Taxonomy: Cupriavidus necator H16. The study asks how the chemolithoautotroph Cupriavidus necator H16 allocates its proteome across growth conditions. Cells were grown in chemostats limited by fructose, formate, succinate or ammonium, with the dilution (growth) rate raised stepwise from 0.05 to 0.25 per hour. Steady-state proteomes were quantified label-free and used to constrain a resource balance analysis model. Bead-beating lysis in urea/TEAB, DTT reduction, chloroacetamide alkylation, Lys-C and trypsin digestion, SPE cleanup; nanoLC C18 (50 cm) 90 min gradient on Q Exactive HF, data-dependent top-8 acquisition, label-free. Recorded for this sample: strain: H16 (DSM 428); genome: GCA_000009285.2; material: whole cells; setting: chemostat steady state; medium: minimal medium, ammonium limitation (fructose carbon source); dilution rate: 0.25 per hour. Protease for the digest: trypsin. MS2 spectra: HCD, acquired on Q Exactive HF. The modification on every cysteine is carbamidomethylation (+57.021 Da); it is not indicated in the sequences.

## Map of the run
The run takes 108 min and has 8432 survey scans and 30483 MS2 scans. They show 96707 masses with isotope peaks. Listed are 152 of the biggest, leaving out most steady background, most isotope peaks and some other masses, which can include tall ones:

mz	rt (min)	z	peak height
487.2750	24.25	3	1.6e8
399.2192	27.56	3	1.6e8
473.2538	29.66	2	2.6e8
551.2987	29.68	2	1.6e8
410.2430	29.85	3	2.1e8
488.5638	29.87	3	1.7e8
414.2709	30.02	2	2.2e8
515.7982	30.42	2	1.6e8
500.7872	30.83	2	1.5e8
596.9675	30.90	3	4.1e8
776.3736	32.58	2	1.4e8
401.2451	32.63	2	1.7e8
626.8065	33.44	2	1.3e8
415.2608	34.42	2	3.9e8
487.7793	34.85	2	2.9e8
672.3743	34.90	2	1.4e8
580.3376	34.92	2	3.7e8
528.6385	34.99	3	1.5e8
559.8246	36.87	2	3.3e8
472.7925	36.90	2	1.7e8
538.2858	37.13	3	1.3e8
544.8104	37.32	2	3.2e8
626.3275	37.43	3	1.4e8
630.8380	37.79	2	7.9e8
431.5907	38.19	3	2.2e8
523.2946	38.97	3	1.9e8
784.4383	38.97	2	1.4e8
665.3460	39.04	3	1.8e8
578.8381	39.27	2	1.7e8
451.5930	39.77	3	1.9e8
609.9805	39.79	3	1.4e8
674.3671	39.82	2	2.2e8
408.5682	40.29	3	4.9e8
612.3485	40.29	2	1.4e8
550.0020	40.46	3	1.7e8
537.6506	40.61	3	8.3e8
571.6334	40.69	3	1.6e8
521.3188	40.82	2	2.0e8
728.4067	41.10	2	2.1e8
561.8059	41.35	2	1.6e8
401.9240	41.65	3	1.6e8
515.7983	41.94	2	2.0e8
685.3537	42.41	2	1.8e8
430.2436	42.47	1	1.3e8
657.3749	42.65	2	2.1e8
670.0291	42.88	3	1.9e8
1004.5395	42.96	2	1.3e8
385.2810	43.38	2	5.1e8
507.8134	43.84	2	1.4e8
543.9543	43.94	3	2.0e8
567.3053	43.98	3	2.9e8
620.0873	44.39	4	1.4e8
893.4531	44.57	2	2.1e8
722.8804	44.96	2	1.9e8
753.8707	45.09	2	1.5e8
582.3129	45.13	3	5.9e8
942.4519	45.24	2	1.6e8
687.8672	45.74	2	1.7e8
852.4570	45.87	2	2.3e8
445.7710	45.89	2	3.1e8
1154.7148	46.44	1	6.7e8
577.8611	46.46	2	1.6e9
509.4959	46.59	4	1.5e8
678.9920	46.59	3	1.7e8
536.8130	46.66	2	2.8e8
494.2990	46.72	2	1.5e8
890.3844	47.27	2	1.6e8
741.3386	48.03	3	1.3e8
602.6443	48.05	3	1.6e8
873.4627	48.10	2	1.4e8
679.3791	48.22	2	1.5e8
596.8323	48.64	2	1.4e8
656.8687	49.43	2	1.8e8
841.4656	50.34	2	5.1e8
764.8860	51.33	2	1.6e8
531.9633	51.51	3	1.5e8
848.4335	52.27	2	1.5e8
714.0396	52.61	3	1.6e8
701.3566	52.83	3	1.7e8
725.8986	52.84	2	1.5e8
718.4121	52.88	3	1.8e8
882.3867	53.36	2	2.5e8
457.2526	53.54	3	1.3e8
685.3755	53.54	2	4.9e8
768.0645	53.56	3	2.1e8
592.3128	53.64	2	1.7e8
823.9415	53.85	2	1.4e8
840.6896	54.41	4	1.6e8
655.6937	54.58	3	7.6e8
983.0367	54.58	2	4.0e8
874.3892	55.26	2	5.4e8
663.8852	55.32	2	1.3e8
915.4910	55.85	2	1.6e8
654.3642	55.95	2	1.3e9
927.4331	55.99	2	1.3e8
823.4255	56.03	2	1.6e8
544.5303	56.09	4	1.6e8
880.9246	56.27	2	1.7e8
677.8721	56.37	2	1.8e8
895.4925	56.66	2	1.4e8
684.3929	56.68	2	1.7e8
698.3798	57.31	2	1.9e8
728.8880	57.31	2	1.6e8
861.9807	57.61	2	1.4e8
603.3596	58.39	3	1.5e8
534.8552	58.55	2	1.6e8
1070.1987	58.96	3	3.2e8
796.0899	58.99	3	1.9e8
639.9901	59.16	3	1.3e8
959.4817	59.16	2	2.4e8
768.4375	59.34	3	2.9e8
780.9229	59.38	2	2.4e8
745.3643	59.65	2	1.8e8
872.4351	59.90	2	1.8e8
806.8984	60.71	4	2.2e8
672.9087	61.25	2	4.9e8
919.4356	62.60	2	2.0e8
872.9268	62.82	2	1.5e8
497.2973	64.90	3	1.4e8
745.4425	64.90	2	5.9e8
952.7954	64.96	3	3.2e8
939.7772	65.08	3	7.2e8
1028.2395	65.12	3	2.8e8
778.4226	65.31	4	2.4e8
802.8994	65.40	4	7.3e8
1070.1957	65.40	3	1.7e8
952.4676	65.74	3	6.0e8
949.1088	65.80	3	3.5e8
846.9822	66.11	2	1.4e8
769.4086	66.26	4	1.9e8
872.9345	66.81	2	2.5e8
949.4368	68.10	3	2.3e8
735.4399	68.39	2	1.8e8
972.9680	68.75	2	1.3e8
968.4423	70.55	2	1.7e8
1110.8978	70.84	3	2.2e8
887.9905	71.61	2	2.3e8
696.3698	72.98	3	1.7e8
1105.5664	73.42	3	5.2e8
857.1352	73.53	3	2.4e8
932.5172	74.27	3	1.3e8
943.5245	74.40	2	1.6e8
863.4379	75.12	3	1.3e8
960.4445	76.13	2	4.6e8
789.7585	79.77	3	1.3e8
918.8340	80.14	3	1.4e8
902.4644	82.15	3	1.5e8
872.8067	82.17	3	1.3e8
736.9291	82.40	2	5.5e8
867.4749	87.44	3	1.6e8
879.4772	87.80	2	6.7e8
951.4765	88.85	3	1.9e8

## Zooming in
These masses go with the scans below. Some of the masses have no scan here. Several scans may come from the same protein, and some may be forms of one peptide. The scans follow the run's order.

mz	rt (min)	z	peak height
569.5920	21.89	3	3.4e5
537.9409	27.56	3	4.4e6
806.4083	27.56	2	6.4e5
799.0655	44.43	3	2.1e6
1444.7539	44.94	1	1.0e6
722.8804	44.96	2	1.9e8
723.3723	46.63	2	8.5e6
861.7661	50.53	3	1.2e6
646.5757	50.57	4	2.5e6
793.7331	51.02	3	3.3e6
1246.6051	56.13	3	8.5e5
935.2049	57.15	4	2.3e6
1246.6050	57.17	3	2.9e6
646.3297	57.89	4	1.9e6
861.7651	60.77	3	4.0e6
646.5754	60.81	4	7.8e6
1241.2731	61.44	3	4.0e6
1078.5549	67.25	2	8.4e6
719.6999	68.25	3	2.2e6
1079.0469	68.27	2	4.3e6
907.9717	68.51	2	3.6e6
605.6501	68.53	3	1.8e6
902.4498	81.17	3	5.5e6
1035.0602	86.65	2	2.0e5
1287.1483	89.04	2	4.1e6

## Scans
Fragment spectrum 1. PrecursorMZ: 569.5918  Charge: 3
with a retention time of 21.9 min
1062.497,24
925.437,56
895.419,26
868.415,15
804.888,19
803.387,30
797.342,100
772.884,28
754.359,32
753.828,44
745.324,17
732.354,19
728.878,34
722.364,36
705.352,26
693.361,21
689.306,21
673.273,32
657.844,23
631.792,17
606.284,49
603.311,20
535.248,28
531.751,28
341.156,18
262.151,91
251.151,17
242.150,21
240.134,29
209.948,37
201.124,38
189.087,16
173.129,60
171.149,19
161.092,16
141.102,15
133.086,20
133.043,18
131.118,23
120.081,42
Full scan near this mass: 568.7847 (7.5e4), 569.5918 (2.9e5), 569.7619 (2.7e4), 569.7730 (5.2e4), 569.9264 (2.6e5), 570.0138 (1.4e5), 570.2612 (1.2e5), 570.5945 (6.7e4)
Best candidate: LSEDAEHGYVAASDSR, probability 99%
Source protein: Glutathione hydrolase proenzyme (ggt2b, Q0K812)
Ion assignments: {"y(15) 2+": 797.342, "y(2)": 262.151, "a(2)": 173.129, "y(9)": 925.437, "y(6)": 606.284, "y(14) 2+": 753.828, "b(2)": 201.124, "y(5)": 535.248, "y(10) 2+": 531.751, "y(7)": 705.352, "y(10)": 1062.497, "VAA internal": 242.150, "y(13) 2+": 689.306, "y(12) 2+": 631.792, "y(8)": 868.415}

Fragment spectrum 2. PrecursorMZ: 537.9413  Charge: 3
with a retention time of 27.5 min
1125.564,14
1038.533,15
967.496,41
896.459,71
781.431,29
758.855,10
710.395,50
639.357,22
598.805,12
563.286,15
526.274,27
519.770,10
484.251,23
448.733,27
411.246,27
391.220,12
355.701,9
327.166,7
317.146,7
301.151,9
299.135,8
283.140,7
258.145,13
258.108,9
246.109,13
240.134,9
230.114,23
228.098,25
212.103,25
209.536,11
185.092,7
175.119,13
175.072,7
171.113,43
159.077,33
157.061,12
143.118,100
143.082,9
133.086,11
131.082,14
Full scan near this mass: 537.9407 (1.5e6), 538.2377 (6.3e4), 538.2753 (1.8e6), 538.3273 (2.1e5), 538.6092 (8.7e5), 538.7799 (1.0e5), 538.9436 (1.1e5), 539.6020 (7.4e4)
Best candidate: GLSSAASAAN[Deamidated]AAIDHVR, probability 99%
Source protein: Malate dehydrogenase (mdh, Q0K8F5)
Ion assignments: {"a(2)": 143.118, "y(8)": 896.459, "y(6)": 710.395, "b(2)": 171.113, "y(9)": 967.496, "SA internal": 159.077, "y(7)": 781.431, "y(8) 2+": 448.733, "y(3)": 411.246, "y(4)": 526.274, "SSA-H2O internal": 228.098, "SAA-H2O internal": 212.103, "y(9) 2+": 484.251, "SAA internal": 230.114, "y(5)": 639.357, "y(11) 2+": 563.286, "y(10)": 1038.533, "y(11)": 1125.564, "SA-CO internal": 131.082, "SSA internal": 246.109, "y(1)": 175.119, "b(3)": 258.145, "SS-H2O internal": 157.061, "y(12) 2+": 598.805, "y(7) 2+": 391.220, "y(10) 2+": 519.770, "y(6) 2+": 355.701, "AASA internal": 301.151, "AA internal": 143.082, "AAN[Deamidated] internal": 258.108, "b(3)-H2O": 240.134, "SS internal": 175.072, "b(4)-H2O": 327.166, "SSAA internal": 317.146}

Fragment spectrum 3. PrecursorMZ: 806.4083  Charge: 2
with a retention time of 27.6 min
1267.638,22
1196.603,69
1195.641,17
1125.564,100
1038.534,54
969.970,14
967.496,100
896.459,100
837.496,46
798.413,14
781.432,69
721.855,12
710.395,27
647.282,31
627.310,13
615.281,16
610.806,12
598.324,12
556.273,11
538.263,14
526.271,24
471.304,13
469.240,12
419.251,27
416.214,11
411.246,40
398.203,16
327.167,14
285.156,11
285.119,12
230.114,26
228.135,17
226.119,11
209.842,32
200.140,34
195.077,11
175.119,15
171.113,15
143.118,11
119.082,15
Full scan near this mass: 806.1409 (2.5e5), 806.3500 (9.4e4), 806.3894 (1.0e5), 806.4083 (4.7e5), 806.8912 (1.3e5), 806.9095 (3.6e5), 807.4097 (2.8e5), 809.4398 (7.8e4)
The same neutral mass as scan 2, at another charge and at about the same time. The peaks in common include that scan's y(3), y(4), y(6), y(7), y(8), y(9), y(10) and y(11).
Best candidate: GLSSAASAAN[Deamidated]AAIDHVR, probability 99%
Source protein: Malate dehydrogenase (mdh, Q0K8F5)
Ion assignments: {"y(9)": 967.496, "y(8)": 896.459, "y(11)": 1125.564, "y(7)": 781.432, "y(12)": 1196.603, "y(10)": 1038.534, "y(3)": 411.246, "y(6)": 710.395, "SAA internal": 230.114, "y(4)": 526.271, "y(13)": 1267.638, "b(5)-H2O": 398.203, "y(1)": 175.119, "b(2)": 171.113, "b(4)-H2O": 327.167, "b(8)-H2O": 627.310, "b(6)-H2O": 469.240, "b(7)-H2O": 556.273, "a(2)": 143.118, "b(5)": 416.214}

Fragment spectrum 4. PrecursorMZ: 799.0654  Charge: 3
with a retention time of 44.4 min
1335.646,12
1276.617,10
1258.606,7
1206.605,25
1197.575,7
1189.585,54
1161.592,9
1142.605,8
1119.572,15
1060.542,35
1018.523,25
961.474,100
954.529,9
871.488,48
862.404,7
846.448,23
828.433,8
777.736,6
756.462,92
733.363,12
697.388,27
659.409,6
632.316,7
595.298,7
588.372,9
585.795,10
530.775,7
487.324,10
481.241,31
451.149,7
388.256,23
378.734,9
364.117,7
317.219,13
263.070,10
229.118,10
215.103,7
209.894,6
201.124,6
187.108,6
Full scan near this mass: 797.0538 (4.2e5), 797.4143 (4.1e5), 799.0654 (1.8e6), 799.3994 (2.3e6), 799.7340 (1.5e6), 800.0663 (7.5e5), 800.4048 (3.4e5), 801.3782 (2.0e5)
Best candidate: VNRDFTLDVESTM[Oxidation]DPATVAGLK, probability 99%
Source protein: Glutathione hydrolase proenzyme (ggt2b, Q0K812)
Ion assignments: {"b(8)": 961.474, "y(8)": 756.462, "b(10)": 1189.585, "y(9)": 871.488, "b(9)": 1060.542, "b(8) 2+": 481.241, "y(10)": 1018.523, "y(12)": 1206.605, "b(7)": 846.448, "y(4)": 388.256, "y(11)": 1119.572, "y(3)": 317.219, "b(6)": 733.363, "y(13)": 1335.646, "b(11)": 1276.617, "LD internal": 229.118, "M[Oxidation]D internal": 263.070, "y(5)": 487.324, "y(10)-CH4SO": 954.529, "y(6)": 588.372, "y(8) 2+": 378.734, "a(10)": 1161.592, "y(12)-CH4SO": 1142.605, "b(7)-H2O": 828.433, "b(5)": 632.316, "STM[Oxidation]D internal": 451.149, "TM[Oxidation]D internal": 364.117, "b(10) 2+": 595.298, "DV internal": 215.103, "b(11)-H2O": 1258.606, "b(9) 2+": 530.775, "DV-CO internal": 187.108, "TV internal": 201.124, "prec-CH4SO 3+": 777.736, "y(7)": 659.409}

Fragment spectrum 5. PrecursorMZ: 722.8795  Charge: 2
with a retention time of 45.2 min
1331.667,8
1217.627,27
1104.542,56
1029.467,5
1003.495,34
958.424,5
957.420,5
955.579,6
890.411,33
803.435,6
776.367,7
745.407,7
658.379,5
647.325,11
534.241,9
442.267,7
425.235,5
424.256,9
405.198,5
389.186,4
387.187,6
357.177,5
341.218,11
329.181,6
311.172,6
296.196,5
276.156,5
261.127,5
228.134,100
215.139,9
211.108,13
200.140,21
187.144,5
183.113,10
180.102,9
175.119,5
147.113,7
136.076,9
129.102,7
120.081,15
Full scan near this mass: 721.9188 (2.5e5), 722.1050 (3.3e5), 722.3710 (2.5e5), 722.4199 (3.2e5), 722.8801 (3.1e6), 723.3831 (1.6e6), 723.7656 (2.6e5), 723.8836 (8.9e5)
Best candidate: INITLNELEEEK, probability 99%
Source protein: Malate dehydrogenase (mdh, Q0K8F5)
Ion assignments: {"b(2)": 228.134, "y(9)": 1104.542, "y(8)": 1003.495, "y(7)": 890.411, "y(10)": 1217.627, "a(2)": 200.140, "b(2)-NH3": 211.108, "b(3)": 341.218, "y(5)": 647.325, "b(4)-H2O": 424.256, "IT internal": 215.139, "y(4)": 534.241, "y(11)": 1331.667, "y(1)": 147.113, "y(6)": 776.367, "y(1)-H2O": 129.102, "b(4)": 442.267, "y(3)-H2O": 387.187, "NIT internal": 329.181, "NIT-H2O internal": 311.172, "y(2)": 276.156, "IT-CO internal": 187.144, "b(4)-NH3": 425.235, "y(3)": 405.198, "LNE internal": 357.177}

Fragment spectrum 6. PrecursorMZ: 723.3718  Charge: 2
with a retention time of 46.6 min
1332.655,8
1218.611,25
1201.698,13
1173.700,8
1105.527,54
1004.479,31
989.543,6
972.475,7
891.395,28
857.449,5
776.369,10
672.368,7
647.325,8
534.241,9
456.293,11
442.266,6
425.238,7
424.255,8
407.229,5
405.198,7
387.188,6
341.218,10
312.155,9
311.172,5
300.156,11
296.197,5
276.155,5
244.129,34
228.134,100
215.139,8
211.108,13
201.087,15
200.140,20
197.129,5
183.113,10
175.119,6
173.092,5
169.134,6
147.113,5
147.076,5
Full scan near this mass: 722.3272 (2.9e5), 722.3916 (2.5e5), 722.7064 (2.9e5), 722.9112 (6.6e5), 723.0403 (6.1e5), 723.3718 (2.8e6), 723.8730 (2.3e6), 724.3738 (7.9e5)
Compared with scan 5, this peptide measures about 0.98 Da heavier. Shared peaks include that scan's b(3), b(4), y(1), y(2), y(3), y(4), y(5) and y(6). Moved by the same mass: scan 5's y(7) to 891.395, y(8) to 1004.479, y(9) to 1105.527, y(10) to 1218.611, y(11) to 1332.655.
Best candidate: INITLN[Deamidated]ELEEEK, probability 99%
Source protein: Malate dehydrogenase (mdh, Q0K8F5)
Ion assignments: {"b(2)": 228.134, "y(9)": 1105.527, "y(8)": 1004.479, "y(7)": 891.395, "y(10)": 1218.611, "a(2)": 200.140, "b(2)-NH3": 211.108, "y(6)": 776.369, "b(3)": 341.218, "y(4)": 534.241, "y(5)": 647.325, "b(4)-H2O": 424.255, "y(11)": 1332.655, "IT internal": 215.139, "y(3)": 405.198, "b(4)-NH3": 425.238, "b(4)": 442.266, "y(3)-H2O": 387.188, "IT-H2O internal": 197.129, "y(2)": 276.155, "y(1)": 147.113}

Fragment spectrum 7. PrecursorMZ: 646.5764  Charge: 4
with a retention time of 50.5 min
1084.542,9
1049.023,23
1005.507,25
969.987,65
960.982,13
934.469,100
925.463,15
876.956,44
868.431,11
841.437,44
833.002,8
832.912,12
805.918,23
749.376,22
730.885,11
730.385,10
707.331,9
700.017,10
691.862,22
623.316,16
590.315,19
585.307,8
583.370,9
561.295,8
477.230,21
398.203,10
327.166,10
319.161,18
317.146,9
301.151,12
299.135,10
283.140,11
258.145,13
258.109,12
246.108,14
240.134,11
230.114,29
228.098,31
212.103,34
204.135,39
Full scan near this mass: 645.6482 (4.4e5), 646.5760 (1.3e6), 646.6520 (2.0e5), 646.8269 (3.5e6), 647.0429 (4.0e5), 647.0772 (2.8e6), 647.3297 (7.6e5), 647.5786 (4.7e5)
Against scan 2, this peptide measures about 971.47 Da heavier. Shared peaks include scan 2's b(3). Moved by the same mass, divided by the ion's charge: scan 2's y(6) 2+ to 841.437 (y(15) 2+ here), y(7) 2+ to 876.956 (y(16) 2+ here), y(8) 2+ to 934.469 (y(17) 2+ here), y(9) 2+ to 969.987 (y(18) 2+ here), y(10) 2+ to 1005.507 (y(19) 2+ here).
Best candidate: GLSSAASAAN[Deamidated]AAIDHVRDWVLGTN[Deamidated]GK, probability 99%
Source protein: Malate dehydrogenase (mdh, Q0K8F5)
Ion assignments: {"y(17) 2+": 934.469, "y(18) 2+": 969.987, "y(16) 2+": 876.956, "y(15) 2+": 841.437, "y(2)": 204.135, "SSA-H2O internal": 228.098, "y(5)-H2O 2+": 230.114, "y(19) 2+": 1005.507, "y(20) 2+": 1049.023, "y(14) 2+": 805.918, "y(13) 2+": 749.376, "y(12) 2+": 691.862, "y(5)": 477.230, "y(6)": 590.315, "y(3)": 319.161, "y(17) 3+": 623.316, "y(17)-H2O 2+": 925.463, "SSA internal": 246.108, "b(3)": 258.145, "y(18)-H2O 2+": 960.982, "AAN[Deamidated] internal": 258.109, "y(3)-H2O": 301.151, "b(3)-H2O": 240.134, "b(5)-H2O": 398.203, "b(4)-H2O": 327.166, "SSAA internal": 317.146, "y(21) 2+": 1084.542, "y(15) 3+": 561.295}

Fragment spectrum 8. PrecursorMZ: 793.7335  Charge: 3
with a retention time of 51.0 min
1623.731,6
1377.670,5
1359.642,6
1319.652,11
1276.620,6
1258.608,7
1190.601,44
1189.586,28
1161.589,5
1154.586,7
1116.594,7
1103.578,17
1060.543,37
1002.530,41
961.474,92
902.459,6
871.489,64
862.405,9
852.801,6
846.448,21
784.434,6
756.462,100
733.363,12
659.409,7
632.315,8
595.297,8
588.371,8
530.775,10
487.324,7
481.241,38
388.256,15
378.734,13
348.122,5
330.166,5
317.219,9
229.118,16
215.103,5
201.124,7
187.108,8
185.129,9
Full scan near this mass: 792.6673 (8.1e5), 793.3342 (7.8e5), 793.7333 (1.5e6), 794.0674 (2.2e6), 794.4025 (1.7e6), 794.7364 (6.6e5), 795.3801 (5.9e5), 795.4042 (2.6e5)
Relative to scan 4, the neutral mass is about 16.00 Da lighter. Recurring here: scan 4's y(3), y(4), y(5), y(6), y(7), y(8), y(8) 2+ and y(9). Moved by the same mass: that scan's y(10) to 1002.530, y(11) to 1103.578, y(12) to 1190.601, y(13) to 1319.652.
Best candidate: VNRDFTLDVESTMDPATVAGLK, probability 99%
Source protein: Glutathione hydrolase proenzyme (ggt2b, Q0K812)
Ion assignments: {"y(8)": 756.462, "b(8)": 961.474, "y(9)": 871.489, "y(12)": 1190.601, "y(10)": 1002.530, "b(8) 2+": 481.241, "b(9)": 1060.543, "b(10)": 1189.586, "b(7)": 846.448, "y(11)": 1103.578, "LD internal": 229.118, "y(4)": 388.256, "y(8) 2+": 378.734, "b(6)": 733.363, "y(13)": 1319.652, "b(9) 2+": 530.775, "y(3)": 317.219, "y(6)": 588.371, "b(5)": 632.315, "DV-CO internal": 187.108, "b(10) 2+": 595.297, "TV internal": 201.124, "y(5)": 487.324, "y(7)": 659.409, "b(11)-H2O": 1258.608, "b(11)": 1276.620, "b(14)": 1623.731, "TMD internal": 348.122, "DV internal": 215.103, "b(12)": 1377.670, "TLD internal": 330.166, "a(10)": 1161.589}

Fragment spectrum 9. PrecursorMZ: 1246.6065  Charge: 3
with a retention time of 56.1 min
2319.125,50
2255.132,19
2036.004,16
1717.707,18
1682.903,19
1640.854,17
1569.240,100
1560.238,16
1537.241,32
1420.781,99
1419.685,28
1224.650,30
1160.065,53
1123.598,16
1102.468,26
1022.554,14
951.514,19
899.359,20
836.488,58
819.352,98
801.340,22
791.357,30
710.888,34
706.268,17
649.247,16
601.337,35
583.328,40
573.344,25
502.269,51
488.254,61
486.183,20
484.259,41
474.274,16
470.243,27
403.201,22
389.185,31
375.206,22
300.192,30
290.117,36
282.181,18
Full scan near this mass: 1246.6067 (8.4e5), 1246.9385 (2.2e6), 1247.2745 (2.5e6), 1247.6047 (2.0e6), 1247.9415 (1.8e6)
Best candidate: VVTMGIPSN[Deamidated]GEYGIPADTM[Oxidation]FGYPVTTAN[Deamidated]GKYEIVK, probability 80% / something else, probability 20%
Source protein: Malate dehydrogenase (mdh, Q0K8F5), if the peptide is right
Ion assignments: {"y(29) 2+": 1569.240, "y(13)": 1420.781, "b(5)": 488.254, "y(7)": 836.488, "y(21) 2+": 1160.065, "y(21)": 2319.125, "b(6)-H2O": 583.328, "TMG internal": 290.117, "b(6)": 601.337, "y(13) 2+": 710.888, "y(29)-CH4SO 2+": 1537.241, "VTMG internal": 389.185, "b(3)": 300.192, "y(11)": 1224.650, "b(14)": 1419.685, "b(5)-H2O": 470.243, "a(6)": 573.344, "TMGI internal": 403.201, "PSN[Deamidated]GE internal": 486.183, "y(21)-CH4SO": 2255.132, "y(8)": 951.514, "b(3)-H2O": 282.181, "y(15)": 1640.854, "y(18)": 2036.004, "y(29)-H2O 2+": 1560.238, "y(10)": 1123.598, "PSN[Deamidated]GEY internal": 649.247, "y(9)": 1022.554}

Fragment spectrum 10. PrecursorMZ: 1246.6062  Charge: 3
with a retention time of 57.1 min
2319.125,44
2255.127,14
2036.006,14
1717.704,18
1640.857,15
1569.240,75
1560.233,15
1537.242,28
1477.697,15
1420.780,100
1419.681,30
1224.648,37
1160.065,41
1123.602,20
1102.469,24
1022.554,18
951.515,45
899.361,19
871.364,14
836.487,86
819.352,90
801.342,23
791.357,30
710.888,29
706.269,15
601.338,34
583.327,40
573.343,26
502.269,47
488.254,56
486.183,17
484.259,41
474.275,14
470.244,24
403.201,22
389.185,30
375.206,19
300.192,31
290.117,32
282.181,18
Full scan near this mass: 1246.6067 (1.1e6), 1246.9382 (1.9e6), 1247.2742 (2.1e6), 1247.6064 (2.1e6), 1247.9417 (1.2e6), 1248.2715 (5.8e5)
Best candidate: VVTMGIPSN[Deamidated]GEYGIPADTM[Oxidation]FGYPVTTAN[Deamidated]GKYEIVK, probability 80% / something else, probability 20%
Source protein: Malate dehydrogenase (mdh, Q0K8F5), if the peptide is right
Ion assignments: {"y(13)": 1420.780, "y(7)": 836.487, "y(29) 2+": 1569.240, "b(5)": 488.254, "y(8)": 951.515, "y(21)": 2319.125, "y(21) 2+": 1160.065, "b(6)-H2O": 583.327, "y(11)": 1224.648, "b(6)": 601.338, "TMG internal": 290.117, "b(3)": 300.192, "b(14)": 1419.681, "VTMG internal": 389.185, "y(13) 2+": 710.888, "y(29)-CH4SO 2+": 1537.242, "a(6)": 573.343, "b(5)-H2O": 470.244, "TMGI internal": 403.201, "y(10)": 1123.602, "b(3)-H2O": 282.181, "y(9)": 1022.554, "PSN[Deamidated]GE internal": 486.183, "y(29)-H2O 2+": 1560.233, "y(15)": 1640.857, "y(21)-CH4SO": 2255.127, "y(18)": 2036.006}

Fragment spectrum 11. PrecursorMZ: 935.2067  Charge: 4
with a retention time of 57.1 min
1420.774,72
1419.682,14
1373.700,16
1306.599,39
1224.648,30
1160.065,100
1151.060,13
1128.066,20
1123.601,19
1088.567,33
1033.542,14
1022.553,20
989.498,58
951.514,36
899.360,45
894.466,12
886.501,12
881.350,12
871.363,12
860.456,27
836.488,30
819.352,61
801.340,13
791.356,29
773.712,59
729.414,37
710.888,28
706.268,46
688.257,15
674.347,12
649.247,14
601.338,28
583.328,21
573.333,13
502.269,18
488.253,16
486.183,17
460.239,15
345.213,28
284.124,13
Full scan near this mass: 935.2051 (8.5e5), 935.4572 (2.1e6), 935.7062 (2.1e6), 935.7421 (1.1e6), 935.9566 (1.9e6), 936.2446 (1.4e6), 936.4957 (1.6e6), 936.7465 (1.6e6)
Best candidate: VVTMGIPSN[Deamidated]GEYGIPADTM[Oxidation]FGYPVTTAN[Deamidated]GKYEIVK, probability 80% / something else, probability 20%
Source protein: Malate dehydrogenase (mdh, Q0K8F5), if the peptide is right
Ion assignments: {"y(21) 2+": 1160.065, "y(13)": 1420.774, "y(21) 3+": 773.712, "b(13)": 1306.599, "y(8)": 951.514, "y(7)": 836.488, "y(11)": 1224.648, "b(6)": 601.338, "y(13) 2+": 710.888, "b(6)-H2O": 583.328, "y(9)": 1022.553, "y(21)-CH4SO 2+": 1128.066, "y(10)": 1123.601, "PSN[Deamidated]GE internal": 486.183, "b(5)": 488.253, "PSN[Deamidated]GEY internal": 649.247, "b(14)": 1419.682, "y(21)-H2O 2+": 1151.060, "PAD internal": 284.124, "y(16) 2+": 894.466}

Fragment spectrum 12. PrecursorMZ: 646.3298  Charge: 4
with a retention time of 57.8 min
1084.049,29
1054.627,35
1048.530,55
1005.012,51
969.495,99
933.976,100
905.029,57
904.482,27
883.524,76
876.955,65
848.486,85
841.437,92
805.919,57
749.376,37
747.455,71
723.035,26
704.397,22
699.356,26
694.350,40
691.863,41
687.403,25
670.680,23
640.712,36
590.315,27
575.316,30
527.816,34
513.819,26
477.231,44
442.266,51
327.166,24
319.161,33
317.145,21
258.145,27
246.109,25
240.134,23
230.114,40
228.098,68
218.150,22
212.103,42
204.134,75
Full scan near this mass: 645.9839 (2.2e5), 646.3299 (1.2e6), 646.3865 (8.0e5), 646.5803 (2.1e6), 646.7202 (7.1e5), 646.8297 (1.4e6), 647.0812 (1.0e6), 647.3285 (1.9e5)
Compared with scan 7, this peptide measures about 0.99 Da lighter. Shared peaks include scan 7's y(3), y(5), y(6), y(12) 2+, y(13) 2+, y(14) 2+, y(15) 2+ and y(16) 2+. Shifted by that mass, divided by the ion's charge: that scan's y(17) 2+ to 933.976, y(18) 2+ to 969.495, y(19) 2+ to 1005.012, y(20) 2+ to 1048.530, y(21) 2+ to 1084.049.
Best candidate: GLSSAASAANAAIDHVRDWVLGTN[Deamidated]GK, probability 98%
Source protein: Malate dehydrogenase (mdh, Q0K8F5)
Ion assignments: {"y(17) 2+": 933.976, "y(18) 2+": 969.495, "y(15) 2+": 841.437, "y(2)": 204.134, "SSA-H2O internal": 228.098, "y(16) 2+": 876.955, "y(14) 2+": 805.919, "y(20) 2+": 1048.530, "y(19) 2+": 1005.012, "y(5)": 477.231, "y(12) 2+": 691.863, "y(5)-H2O 2+": 230.114, "y(13) 2+": 749.376, "y(3)": 319.161, "y(21) 2+": 1084.049, "y(6)": 590.315, "b(3)": 258.145, "y(21) 3+": 723.035, "y(20) 3+": 699.356, "SSA internal": 246.109, "b(4)-H2O": 327.166, "b(3)-H2O": 240.134, "SSAA internal": 317.145}

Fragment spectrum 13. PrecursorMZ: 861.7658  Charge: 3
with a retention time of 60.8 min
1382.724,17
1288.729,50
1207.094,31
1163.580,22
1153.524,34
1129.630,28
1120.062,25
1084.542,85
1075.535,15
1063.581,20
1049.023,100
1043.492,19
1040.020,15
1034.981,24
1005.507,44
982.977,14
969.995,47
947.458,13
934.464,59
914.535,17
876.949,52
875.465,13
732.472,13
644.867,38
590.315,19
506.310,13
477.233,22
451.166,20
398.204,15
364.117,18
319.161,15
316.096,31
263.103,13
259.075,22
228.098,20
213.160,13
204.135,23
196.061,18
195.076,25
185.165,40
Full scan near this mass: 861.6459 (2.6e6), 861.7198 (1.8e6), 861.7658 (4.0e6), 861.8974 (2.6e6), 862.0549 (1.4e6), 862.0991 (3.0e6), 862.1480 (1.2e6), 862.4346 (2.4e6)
Same neutral mass as scan 7, in a different charge state, but 10 min later. The peaks in common include that scan's y(5), y(6), y(16) 2+, y(17) 2+, y(18) 2+, y(19) 2+, y(20) 2+ and y(21) 2+.
Best candidate: GLSSAASAAN[Deamidated]AAIDHVRDWVLGTN[Deamidated]GK, probability 98%
Source protein: Malate dehydrogenase (mdh, Q0K8F5)
Ion assignments: {"y(20) 2+": 1049.023, "y(21) 2+": 1084.542, "y(17) 2+": 934.464, "y(16) 2+": 876.949, "y(18) 2+": 969.995, "y(19) 2+": 1005.507, "VL-CO internal": 185.165, "y(24) 2+": 1207.094, "y(22) 2+": 1120.062, "y(2)": 204.135, "y(23) 2+": 1163.580, "y(5)": 477.233, "y(6)": 590.315, "y(12)": 1382.724, "y(3)": 319.161, "y(21)-H2O 2+": 1075.535, "b(5)-H2O": 398.204, "y(20)-H2O 2+": 1040.020, "VL internal": 213.160, "y(8)": 875.465}

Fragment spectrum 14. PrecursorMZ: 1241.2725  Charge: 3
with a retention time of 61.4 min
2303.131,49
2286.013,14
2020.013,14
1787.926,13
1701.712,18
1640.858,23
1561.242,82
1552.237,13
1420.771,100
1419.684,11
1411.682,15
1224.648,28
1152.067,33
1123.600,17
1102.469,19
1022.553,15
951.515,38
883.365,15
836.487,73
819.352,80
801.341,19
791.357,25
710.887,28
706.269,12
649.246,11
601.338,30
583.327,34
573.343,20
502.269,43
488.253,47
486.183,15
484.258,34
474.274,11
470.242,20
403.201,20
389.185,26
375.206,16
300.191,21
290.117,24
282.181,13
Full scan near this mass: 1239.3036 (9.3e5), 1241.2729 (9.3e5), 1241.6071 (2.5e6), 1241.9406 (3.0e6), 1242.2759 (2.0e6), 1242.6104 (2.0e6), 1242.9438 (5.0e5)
Best candidate: VVTMGIPSN[Deamidated]GEYGIPADTMFGYPVTTAN[Deamidated]GKYEIVK, probability 85% / something else, probability 15%
Source protein: Malate dehydrogenase (mdh, Q0K8F5)
Ion assignments: {"y(13)": 1420.771, "y(29) 2+": 1561.242, "y(7)": 836.487, "y(21)": 2303.131, "b(5)": 488.253, "y(8)": 951.515, "b(6)-H2O": 583.327, "y(21) 2+": 1152.067, "b(6)": 601.338, "y(13) 2+": 710.887, "y(11)": 1224.648, "VTMG internal": 389.185, "TMG internal": 290.117, "y(15)": 1640.858, "b(3)": 300.191, "b(5)-H2O": 470.242, "TMGI internal": 403.201, "a(6)": 573.343, "y(10)": 1123.600, "y(9)": 1022.553, "y(26) 2+": 1411.682, "PSN[Deamidated]GE internal": 486.183, "y(18)": 2020.013, "b(3)-H2O": 282.181, "y(29)-H2O 2+": 1552.237, "y(16)": 1787.926, "b(14)": 1419.684, "PSN[Deamidated]GEY internal": 649.246}

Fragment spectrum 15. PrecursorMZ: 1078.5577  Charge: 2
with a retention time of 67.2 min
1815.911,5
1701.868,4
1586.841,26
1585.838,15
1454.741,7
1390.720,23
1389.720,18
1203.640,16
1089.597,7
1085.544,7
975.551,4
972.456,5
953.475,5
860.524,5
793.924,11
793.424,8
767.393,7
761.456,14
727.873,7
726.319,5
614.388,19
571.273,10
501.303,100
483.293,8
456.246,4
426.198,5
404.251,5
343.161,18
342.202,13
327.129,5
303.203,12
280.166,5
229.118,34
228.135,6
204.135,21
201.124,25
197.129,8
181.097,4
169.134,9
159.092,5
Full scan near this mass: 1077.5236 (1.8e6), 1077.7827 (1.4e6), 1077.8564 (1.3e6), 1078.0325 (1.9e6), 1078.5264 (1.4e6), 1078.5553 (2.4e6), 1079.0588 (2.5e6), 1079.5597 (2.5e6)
Best candidate: DLINDPVWNNDVFLPTVGK, probability 99%
Source protein: Malate dehydrogenase (mdh, Q0K8F5)
Ion assignments: {"y(5)": 501.303, "b(2)": 229.118, "y(14) isotope": 1586.841, "a(2)": 201.124, "y(12) isotope": 1390.720, "y(2)": 204.135, "y(6)": 614.388, "y(12)": 1389.720, "IND internal": 343.161, "y(11)": 1203.640, "y(14)": 1585.838, "y(7)": 761.456, "b(3)": 342.202, "y(3)": 303.203, "y(14) 2+ isotope": 793.924, "b(5)": 571.273, "PV-CO internal": 169.134, "y(5)-H2O": 483.293, "y(14) 2+": 793.424, "PV internal": 197.129, "y(10)": 1089.597, "b(7)": 767.393, "IN internal": 228.135, "y(4)": 404.251, "y(8)": 860.524, "PVWNND internal": 726.319, "b(8)": 953.475, "NDP internal": 327.129, "NDPV internal": 426.198, "imm(W)": 159.092, "b(4)": 456.246, "y(9)": 975.551}

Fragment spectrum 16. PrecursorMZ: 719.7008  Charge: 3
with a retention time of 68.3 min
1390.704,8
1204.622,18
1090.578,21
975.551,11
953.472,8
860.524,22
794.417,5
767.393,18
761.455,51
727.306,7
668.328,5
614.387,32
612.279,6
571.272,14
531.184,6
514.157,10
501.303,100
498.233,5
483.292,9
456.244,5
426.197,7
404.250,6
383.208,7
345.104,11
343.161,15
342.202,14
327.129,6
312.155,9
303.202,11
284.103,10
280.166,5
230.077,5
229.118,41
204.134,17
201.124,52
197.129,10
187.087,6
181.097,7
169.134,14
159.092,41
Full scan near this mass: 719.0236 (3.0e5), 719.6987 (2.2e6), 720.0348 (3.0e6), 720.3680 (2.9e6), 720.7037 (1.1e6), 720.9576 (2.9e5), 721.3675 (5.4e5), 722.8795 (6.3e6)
Against scan 15, the neutral mass is about 0.98 Da heavier. Shared peaks include that scan's y(2), y(3), y(4), y(5), y(6), y(7), y(8) and y(9). Shifted by that mass: scan 15's y(10) to 1090.578, y(11) to 1204.622, y(12) to 1390.704.
Best candidate: DLINDPVWNN[Deamidated]DVFLPTVGK, probability 95% / DLINDPVWN[Deamidated]NDVFLPTVGK, probability 5%
Source protein: Malate dehydrogenase (mdh, Q0K8F5)
Ion assignments, assuming the first: {"y(5)": 501.303, "a(2)": 201.124, "y(7)": 761.455, "imm(W)": 159.092, "b(2)": 229.118, "y(6)": 614.387, "y(8)": 860.524, "y(10)": 1090.578, "y(11)": 1204.622, "b(7)": 767.393, "y(2)": 204.134, "IND internal": 343.161, "b(5)": 571.272, "b(3)": 342.202, "PV-CO internal": 169.134, "y(3)": 303.202, "y(9)": 975.551, "NN[Deamidated]D internal": 345.104, "PV internal": 197.129, "y(5)-H2O": 483.292, "DPV internal": 312.155, "b(8)": 953.472, "y(12)": 1390.704, "PVWNN[Deamidated]D internal": 727.306, "NDPV internal": 426.197, "PVW internal": 383.208, "WNN[Deamidated]D internal": 531.184, "y(4)": 404.250, "NDP internal": 327.129, "PVWNN[Deamidated] internal": 612.279, "DPVW internal": 498.233, "b(6)": 668.328, "ND internal": 230.077, "b(4)": 456.244}

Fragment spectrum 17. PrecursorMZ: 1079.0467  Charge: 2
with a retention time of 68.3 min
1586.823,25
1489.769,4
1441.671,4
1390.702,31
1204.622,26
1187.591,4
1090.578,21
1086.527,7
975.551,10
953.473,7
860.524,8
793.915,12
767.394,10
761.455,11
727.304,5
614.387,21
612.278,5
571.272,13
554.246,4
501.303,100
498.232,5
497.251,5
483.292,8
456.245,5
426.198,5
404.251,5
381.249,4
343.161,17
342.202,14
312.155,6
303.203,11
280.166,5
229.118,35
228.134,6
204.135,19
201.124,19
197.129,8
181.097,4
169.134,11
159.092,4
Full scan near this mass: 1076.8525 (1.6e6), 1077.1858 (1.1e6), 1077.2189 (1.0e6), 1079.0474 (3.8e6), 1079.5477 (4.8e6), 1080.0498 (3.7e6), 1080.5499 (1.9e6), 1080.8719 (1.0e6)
Same neutral mass as scan 16, in a different charge state and at about the same time. Recurring here: that scan's y(5), y(6), y(7), y(8), y(9), y(10), y(11) and y(12).
Best candidate: DLINDPVWNN[Deamidated]DVFLPTVGK, probability 98%
Source protein: Malate dehydrogenase (mdh, Q0K8F5)
Ion assignments: {"y(5)": 501.303, "b(2)": 229.118, "y(12)": 1390.702, "y(11)": 1204.622, "y(14)": 1586.823, "y(10)": 1090.578, "y(6)": 614.387, "a(2)": 201.124, "y(2)": 204.135, "IND internal": 343.161, "b(3)": 342.202, "b(5)": 571.272, "y(14) 2+": 793.915, "PV-CO internal": 169.134, "y(7)": 761.455, "y(3)": 303.203, "b(7)": 767.394, "y(9)": 975.551, "PV internal": 197.129, "y(8)": 860.524, "y(5)-H2O": 483.292, "b(8)": 953.473, "DPV internal": 312.155, "IN internal": 228.134, "NDPV internal": 426.198, "PVWN internal": 497.251, "y(4)": 404.251, "PVWNN[Deamidated] internal": 612.278, "b(4)": 456.245, "DPVW internal": 498.232, "PVWNN[Deamidated]D internal": 727.304, "imm(W)": 159.092, "y(11)-NH3": 1187.591, "b(5)-NH3": 554.246, "y(13)": 1489.769}

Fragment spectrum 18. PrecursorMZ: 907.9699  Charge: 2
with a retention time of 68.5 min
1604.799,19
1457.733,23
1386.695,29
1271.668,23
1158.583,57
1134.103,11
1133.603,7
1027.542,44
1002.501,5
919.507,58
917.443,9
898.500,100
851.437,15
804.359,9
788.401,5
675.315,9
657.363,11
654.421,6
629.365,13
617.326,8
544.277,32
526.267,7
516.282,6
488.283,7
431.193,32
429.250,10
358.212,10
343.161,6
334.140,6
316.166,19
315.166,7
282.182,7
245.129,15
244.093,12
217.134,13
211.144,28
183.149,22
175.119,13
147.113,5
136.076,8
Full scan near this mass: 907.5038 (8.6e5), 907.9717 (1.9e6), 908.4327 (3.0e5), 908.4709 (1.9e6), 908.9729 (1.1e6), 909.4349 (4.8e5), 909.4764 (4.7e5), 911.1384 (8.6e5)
Best candidate: LPFADLMEPAIEIAER, probability 99%
Source protein: Glutathione hydrolase proenzyme (ggt2b, Q0K812)
Ion assignments: {"y(8)": 898.500, "y(10)": 1158.583, "y(9)": 1027.542, "b(5)": 544.277, "PFAD internal": 431.193, "y(12)": 1386.695, "b(2)": 211.144, "y(13)": 1457.733, "y(11)": 1271.668, "a(2)": 183.149, "PFA internal": 316.166, "y(14)": 1604.799, "PF internal": 245.129, "y(15) 2+": 851.437, "y(1)": 175.119, "a(6)": 629.365, "PF-CO internal": 217.134, "b(6)": 657.363, "b(3)": 358.212, "b(4)": 429.250, "b(8)": 917.443, "PFADLM internal": 675.315, "y(5)": 617.326, "PAI internal": 282.182, "y(4)": 488.283, "b(5)-H2O": 526.267, "a(5)": 516.282, "FAD internal": 334.140, "b(7)": 788.401}

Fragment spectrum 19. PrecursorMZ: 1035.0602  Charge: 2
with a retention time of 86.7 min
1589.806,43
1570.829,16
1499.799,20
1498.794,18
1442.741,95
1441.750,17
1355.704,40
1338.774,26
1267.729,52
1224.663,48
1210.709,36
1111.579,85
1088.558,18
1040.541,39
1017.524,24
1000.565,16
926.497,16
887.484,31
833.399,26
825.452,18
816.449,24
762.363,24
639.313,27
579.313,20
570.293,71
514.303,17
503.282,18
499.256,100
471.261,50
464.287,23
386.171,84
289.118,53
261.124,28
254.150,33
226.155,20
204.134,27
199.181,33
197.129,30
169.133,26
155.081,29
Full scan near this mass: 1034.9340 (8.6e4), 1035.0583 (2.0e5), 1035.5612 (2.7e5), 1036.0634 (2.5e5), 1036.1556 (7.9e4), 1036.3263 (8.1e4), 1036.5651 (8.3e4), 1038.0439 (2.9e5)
Best candidate: IIGPVFSMIANTFVDAFVK, probability 50% / LIGPVFSMIANTFVDAFVK, probability 50%
Source protein: Predicted oligoketide cyclase/lipid transport protein (H16_A2034, Q0KA37)
Ion assignments, assuming the first: {"y(13)": 1442.741, "y(10)": 1111.579, "y(11)": 1224.663, "y(14)": 1589.806, "y(12)": 1355.704, "y(9)": 1040.541, "GPV internal": 254.150, "a(2)": 199.181, "y(4)": 464.287, "y(5)": 579.313, "y(7)": 825.452, "y(8)": 926.497}

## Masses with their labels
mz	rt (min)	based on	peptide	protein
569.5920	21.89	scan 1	LSEDAEHGYVAASDSR	ggt2b
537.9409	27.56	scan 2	GLSSAASAAN[Deamidated]AAIDHVR	mdh
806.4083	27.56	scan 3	GLSSAASAAN[Deamidated]AAIDHVR	mdh
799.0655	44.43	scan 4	VNRDFTLDVESTM[Oxidation]DPATVAGLK	ggt2b
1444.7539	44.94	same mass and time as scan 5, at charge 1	INITLNELEEEK	mdh
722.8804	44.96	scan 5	INITLNELEEEK	mdh
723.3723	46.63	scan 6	INITLN[Deamidated]ELEEEK	mdh
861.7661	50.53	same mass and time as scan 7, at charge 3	GLSSAASAAN[Deamidated]AAIDHVRDWVLGTN[Deamidated]GK	mdh
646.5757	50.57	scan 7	GLSSAASAAN[Deamidated]AAIDHVRDWVLGTN[Deamidated]GK	mdh
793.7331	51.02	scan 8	VNRDFTLDVESTMDPATVAGLK	ggt2b
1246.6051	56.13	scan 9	VVTMGIPSN[Deamidated]GEYGIPADTM[Oxidation]FGYPVTTAN[Deamidated]GKYEIVK (uncertain)	mdh, if the peptide is right
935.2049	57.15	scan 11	VVTMGIPSN[Deamidated]GEYGIPADTM[Oxidation]FGYPVTTAN[Deamidated]GKYEIVK (uncertain)	mdh, if the peptide is right
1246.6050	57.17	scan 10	VVTMGIPSN[Deamidated]GEYGIPADTM[Oxidation]FGYPVTTAN[Deamidated]GKYEIVK (uncertain)	mdh, if the peptide is right
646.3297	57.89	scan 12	GLSSAASAANAAIDHVRDWVLGTN[Deamidated]GK	mdh
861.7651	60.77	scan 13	GLSSAASAAN[Deamidated]AAIDHVRDWVLGTN[Deamidated]GK	mdh
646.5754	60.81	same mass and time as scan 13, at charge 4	GLSSAASAAN[Deamidated]AAIDHVRDWVLGTN[Deamidated]GK	mdh
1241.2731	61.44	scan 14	VVTMGIPSN[Deamidated]GEYGIPADTMFGYPVTTAN[Deamidated]GKYEIVK	mdh
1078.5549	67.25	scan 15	DLINDPVWNNDVFLPTVGK	mdh
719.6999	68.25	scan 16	DLINDPVWNN[Deamidated]DVFLPTVGK (site uncertain)	mdh
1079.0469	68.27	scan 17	DLINDPVWNN[Deamidated]DVFLPTVGK	mdh
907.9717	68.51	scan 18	LPFADLMEPAIEIAER	ggt2b
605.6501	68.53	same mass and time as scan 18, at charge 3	LPFADLMEPAIEIAER	ggt2b
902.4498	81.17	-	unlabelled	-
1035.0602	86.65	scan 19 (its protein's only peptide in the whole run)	IIGPVFSMIANTFVDAFVK (I or L uncertain)	Predicted oligoketide cyclase/lipid transport protein (Q0KA37) (rests on one peptide)
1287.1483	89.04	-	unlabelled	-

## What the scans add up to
- Scans 1, 4, 8 and 18: 3 peptides of Glutathione hydrolase proenzyme (ggt2b, Q0K812). These scans cover residues 138-153, 472-493 and 518-533 of its 541 residues.
- Scans 2, 3, 5, 6, 7, 12, 13, 14, 15, 16 and 17: 5 peptides of Malate dehydrogenase (mdh, Q0K8F5). These scans cover residues 208-226, 236-296 and 308-319 of its 327 residues. Scans 9, 10 and 11 may belong here too.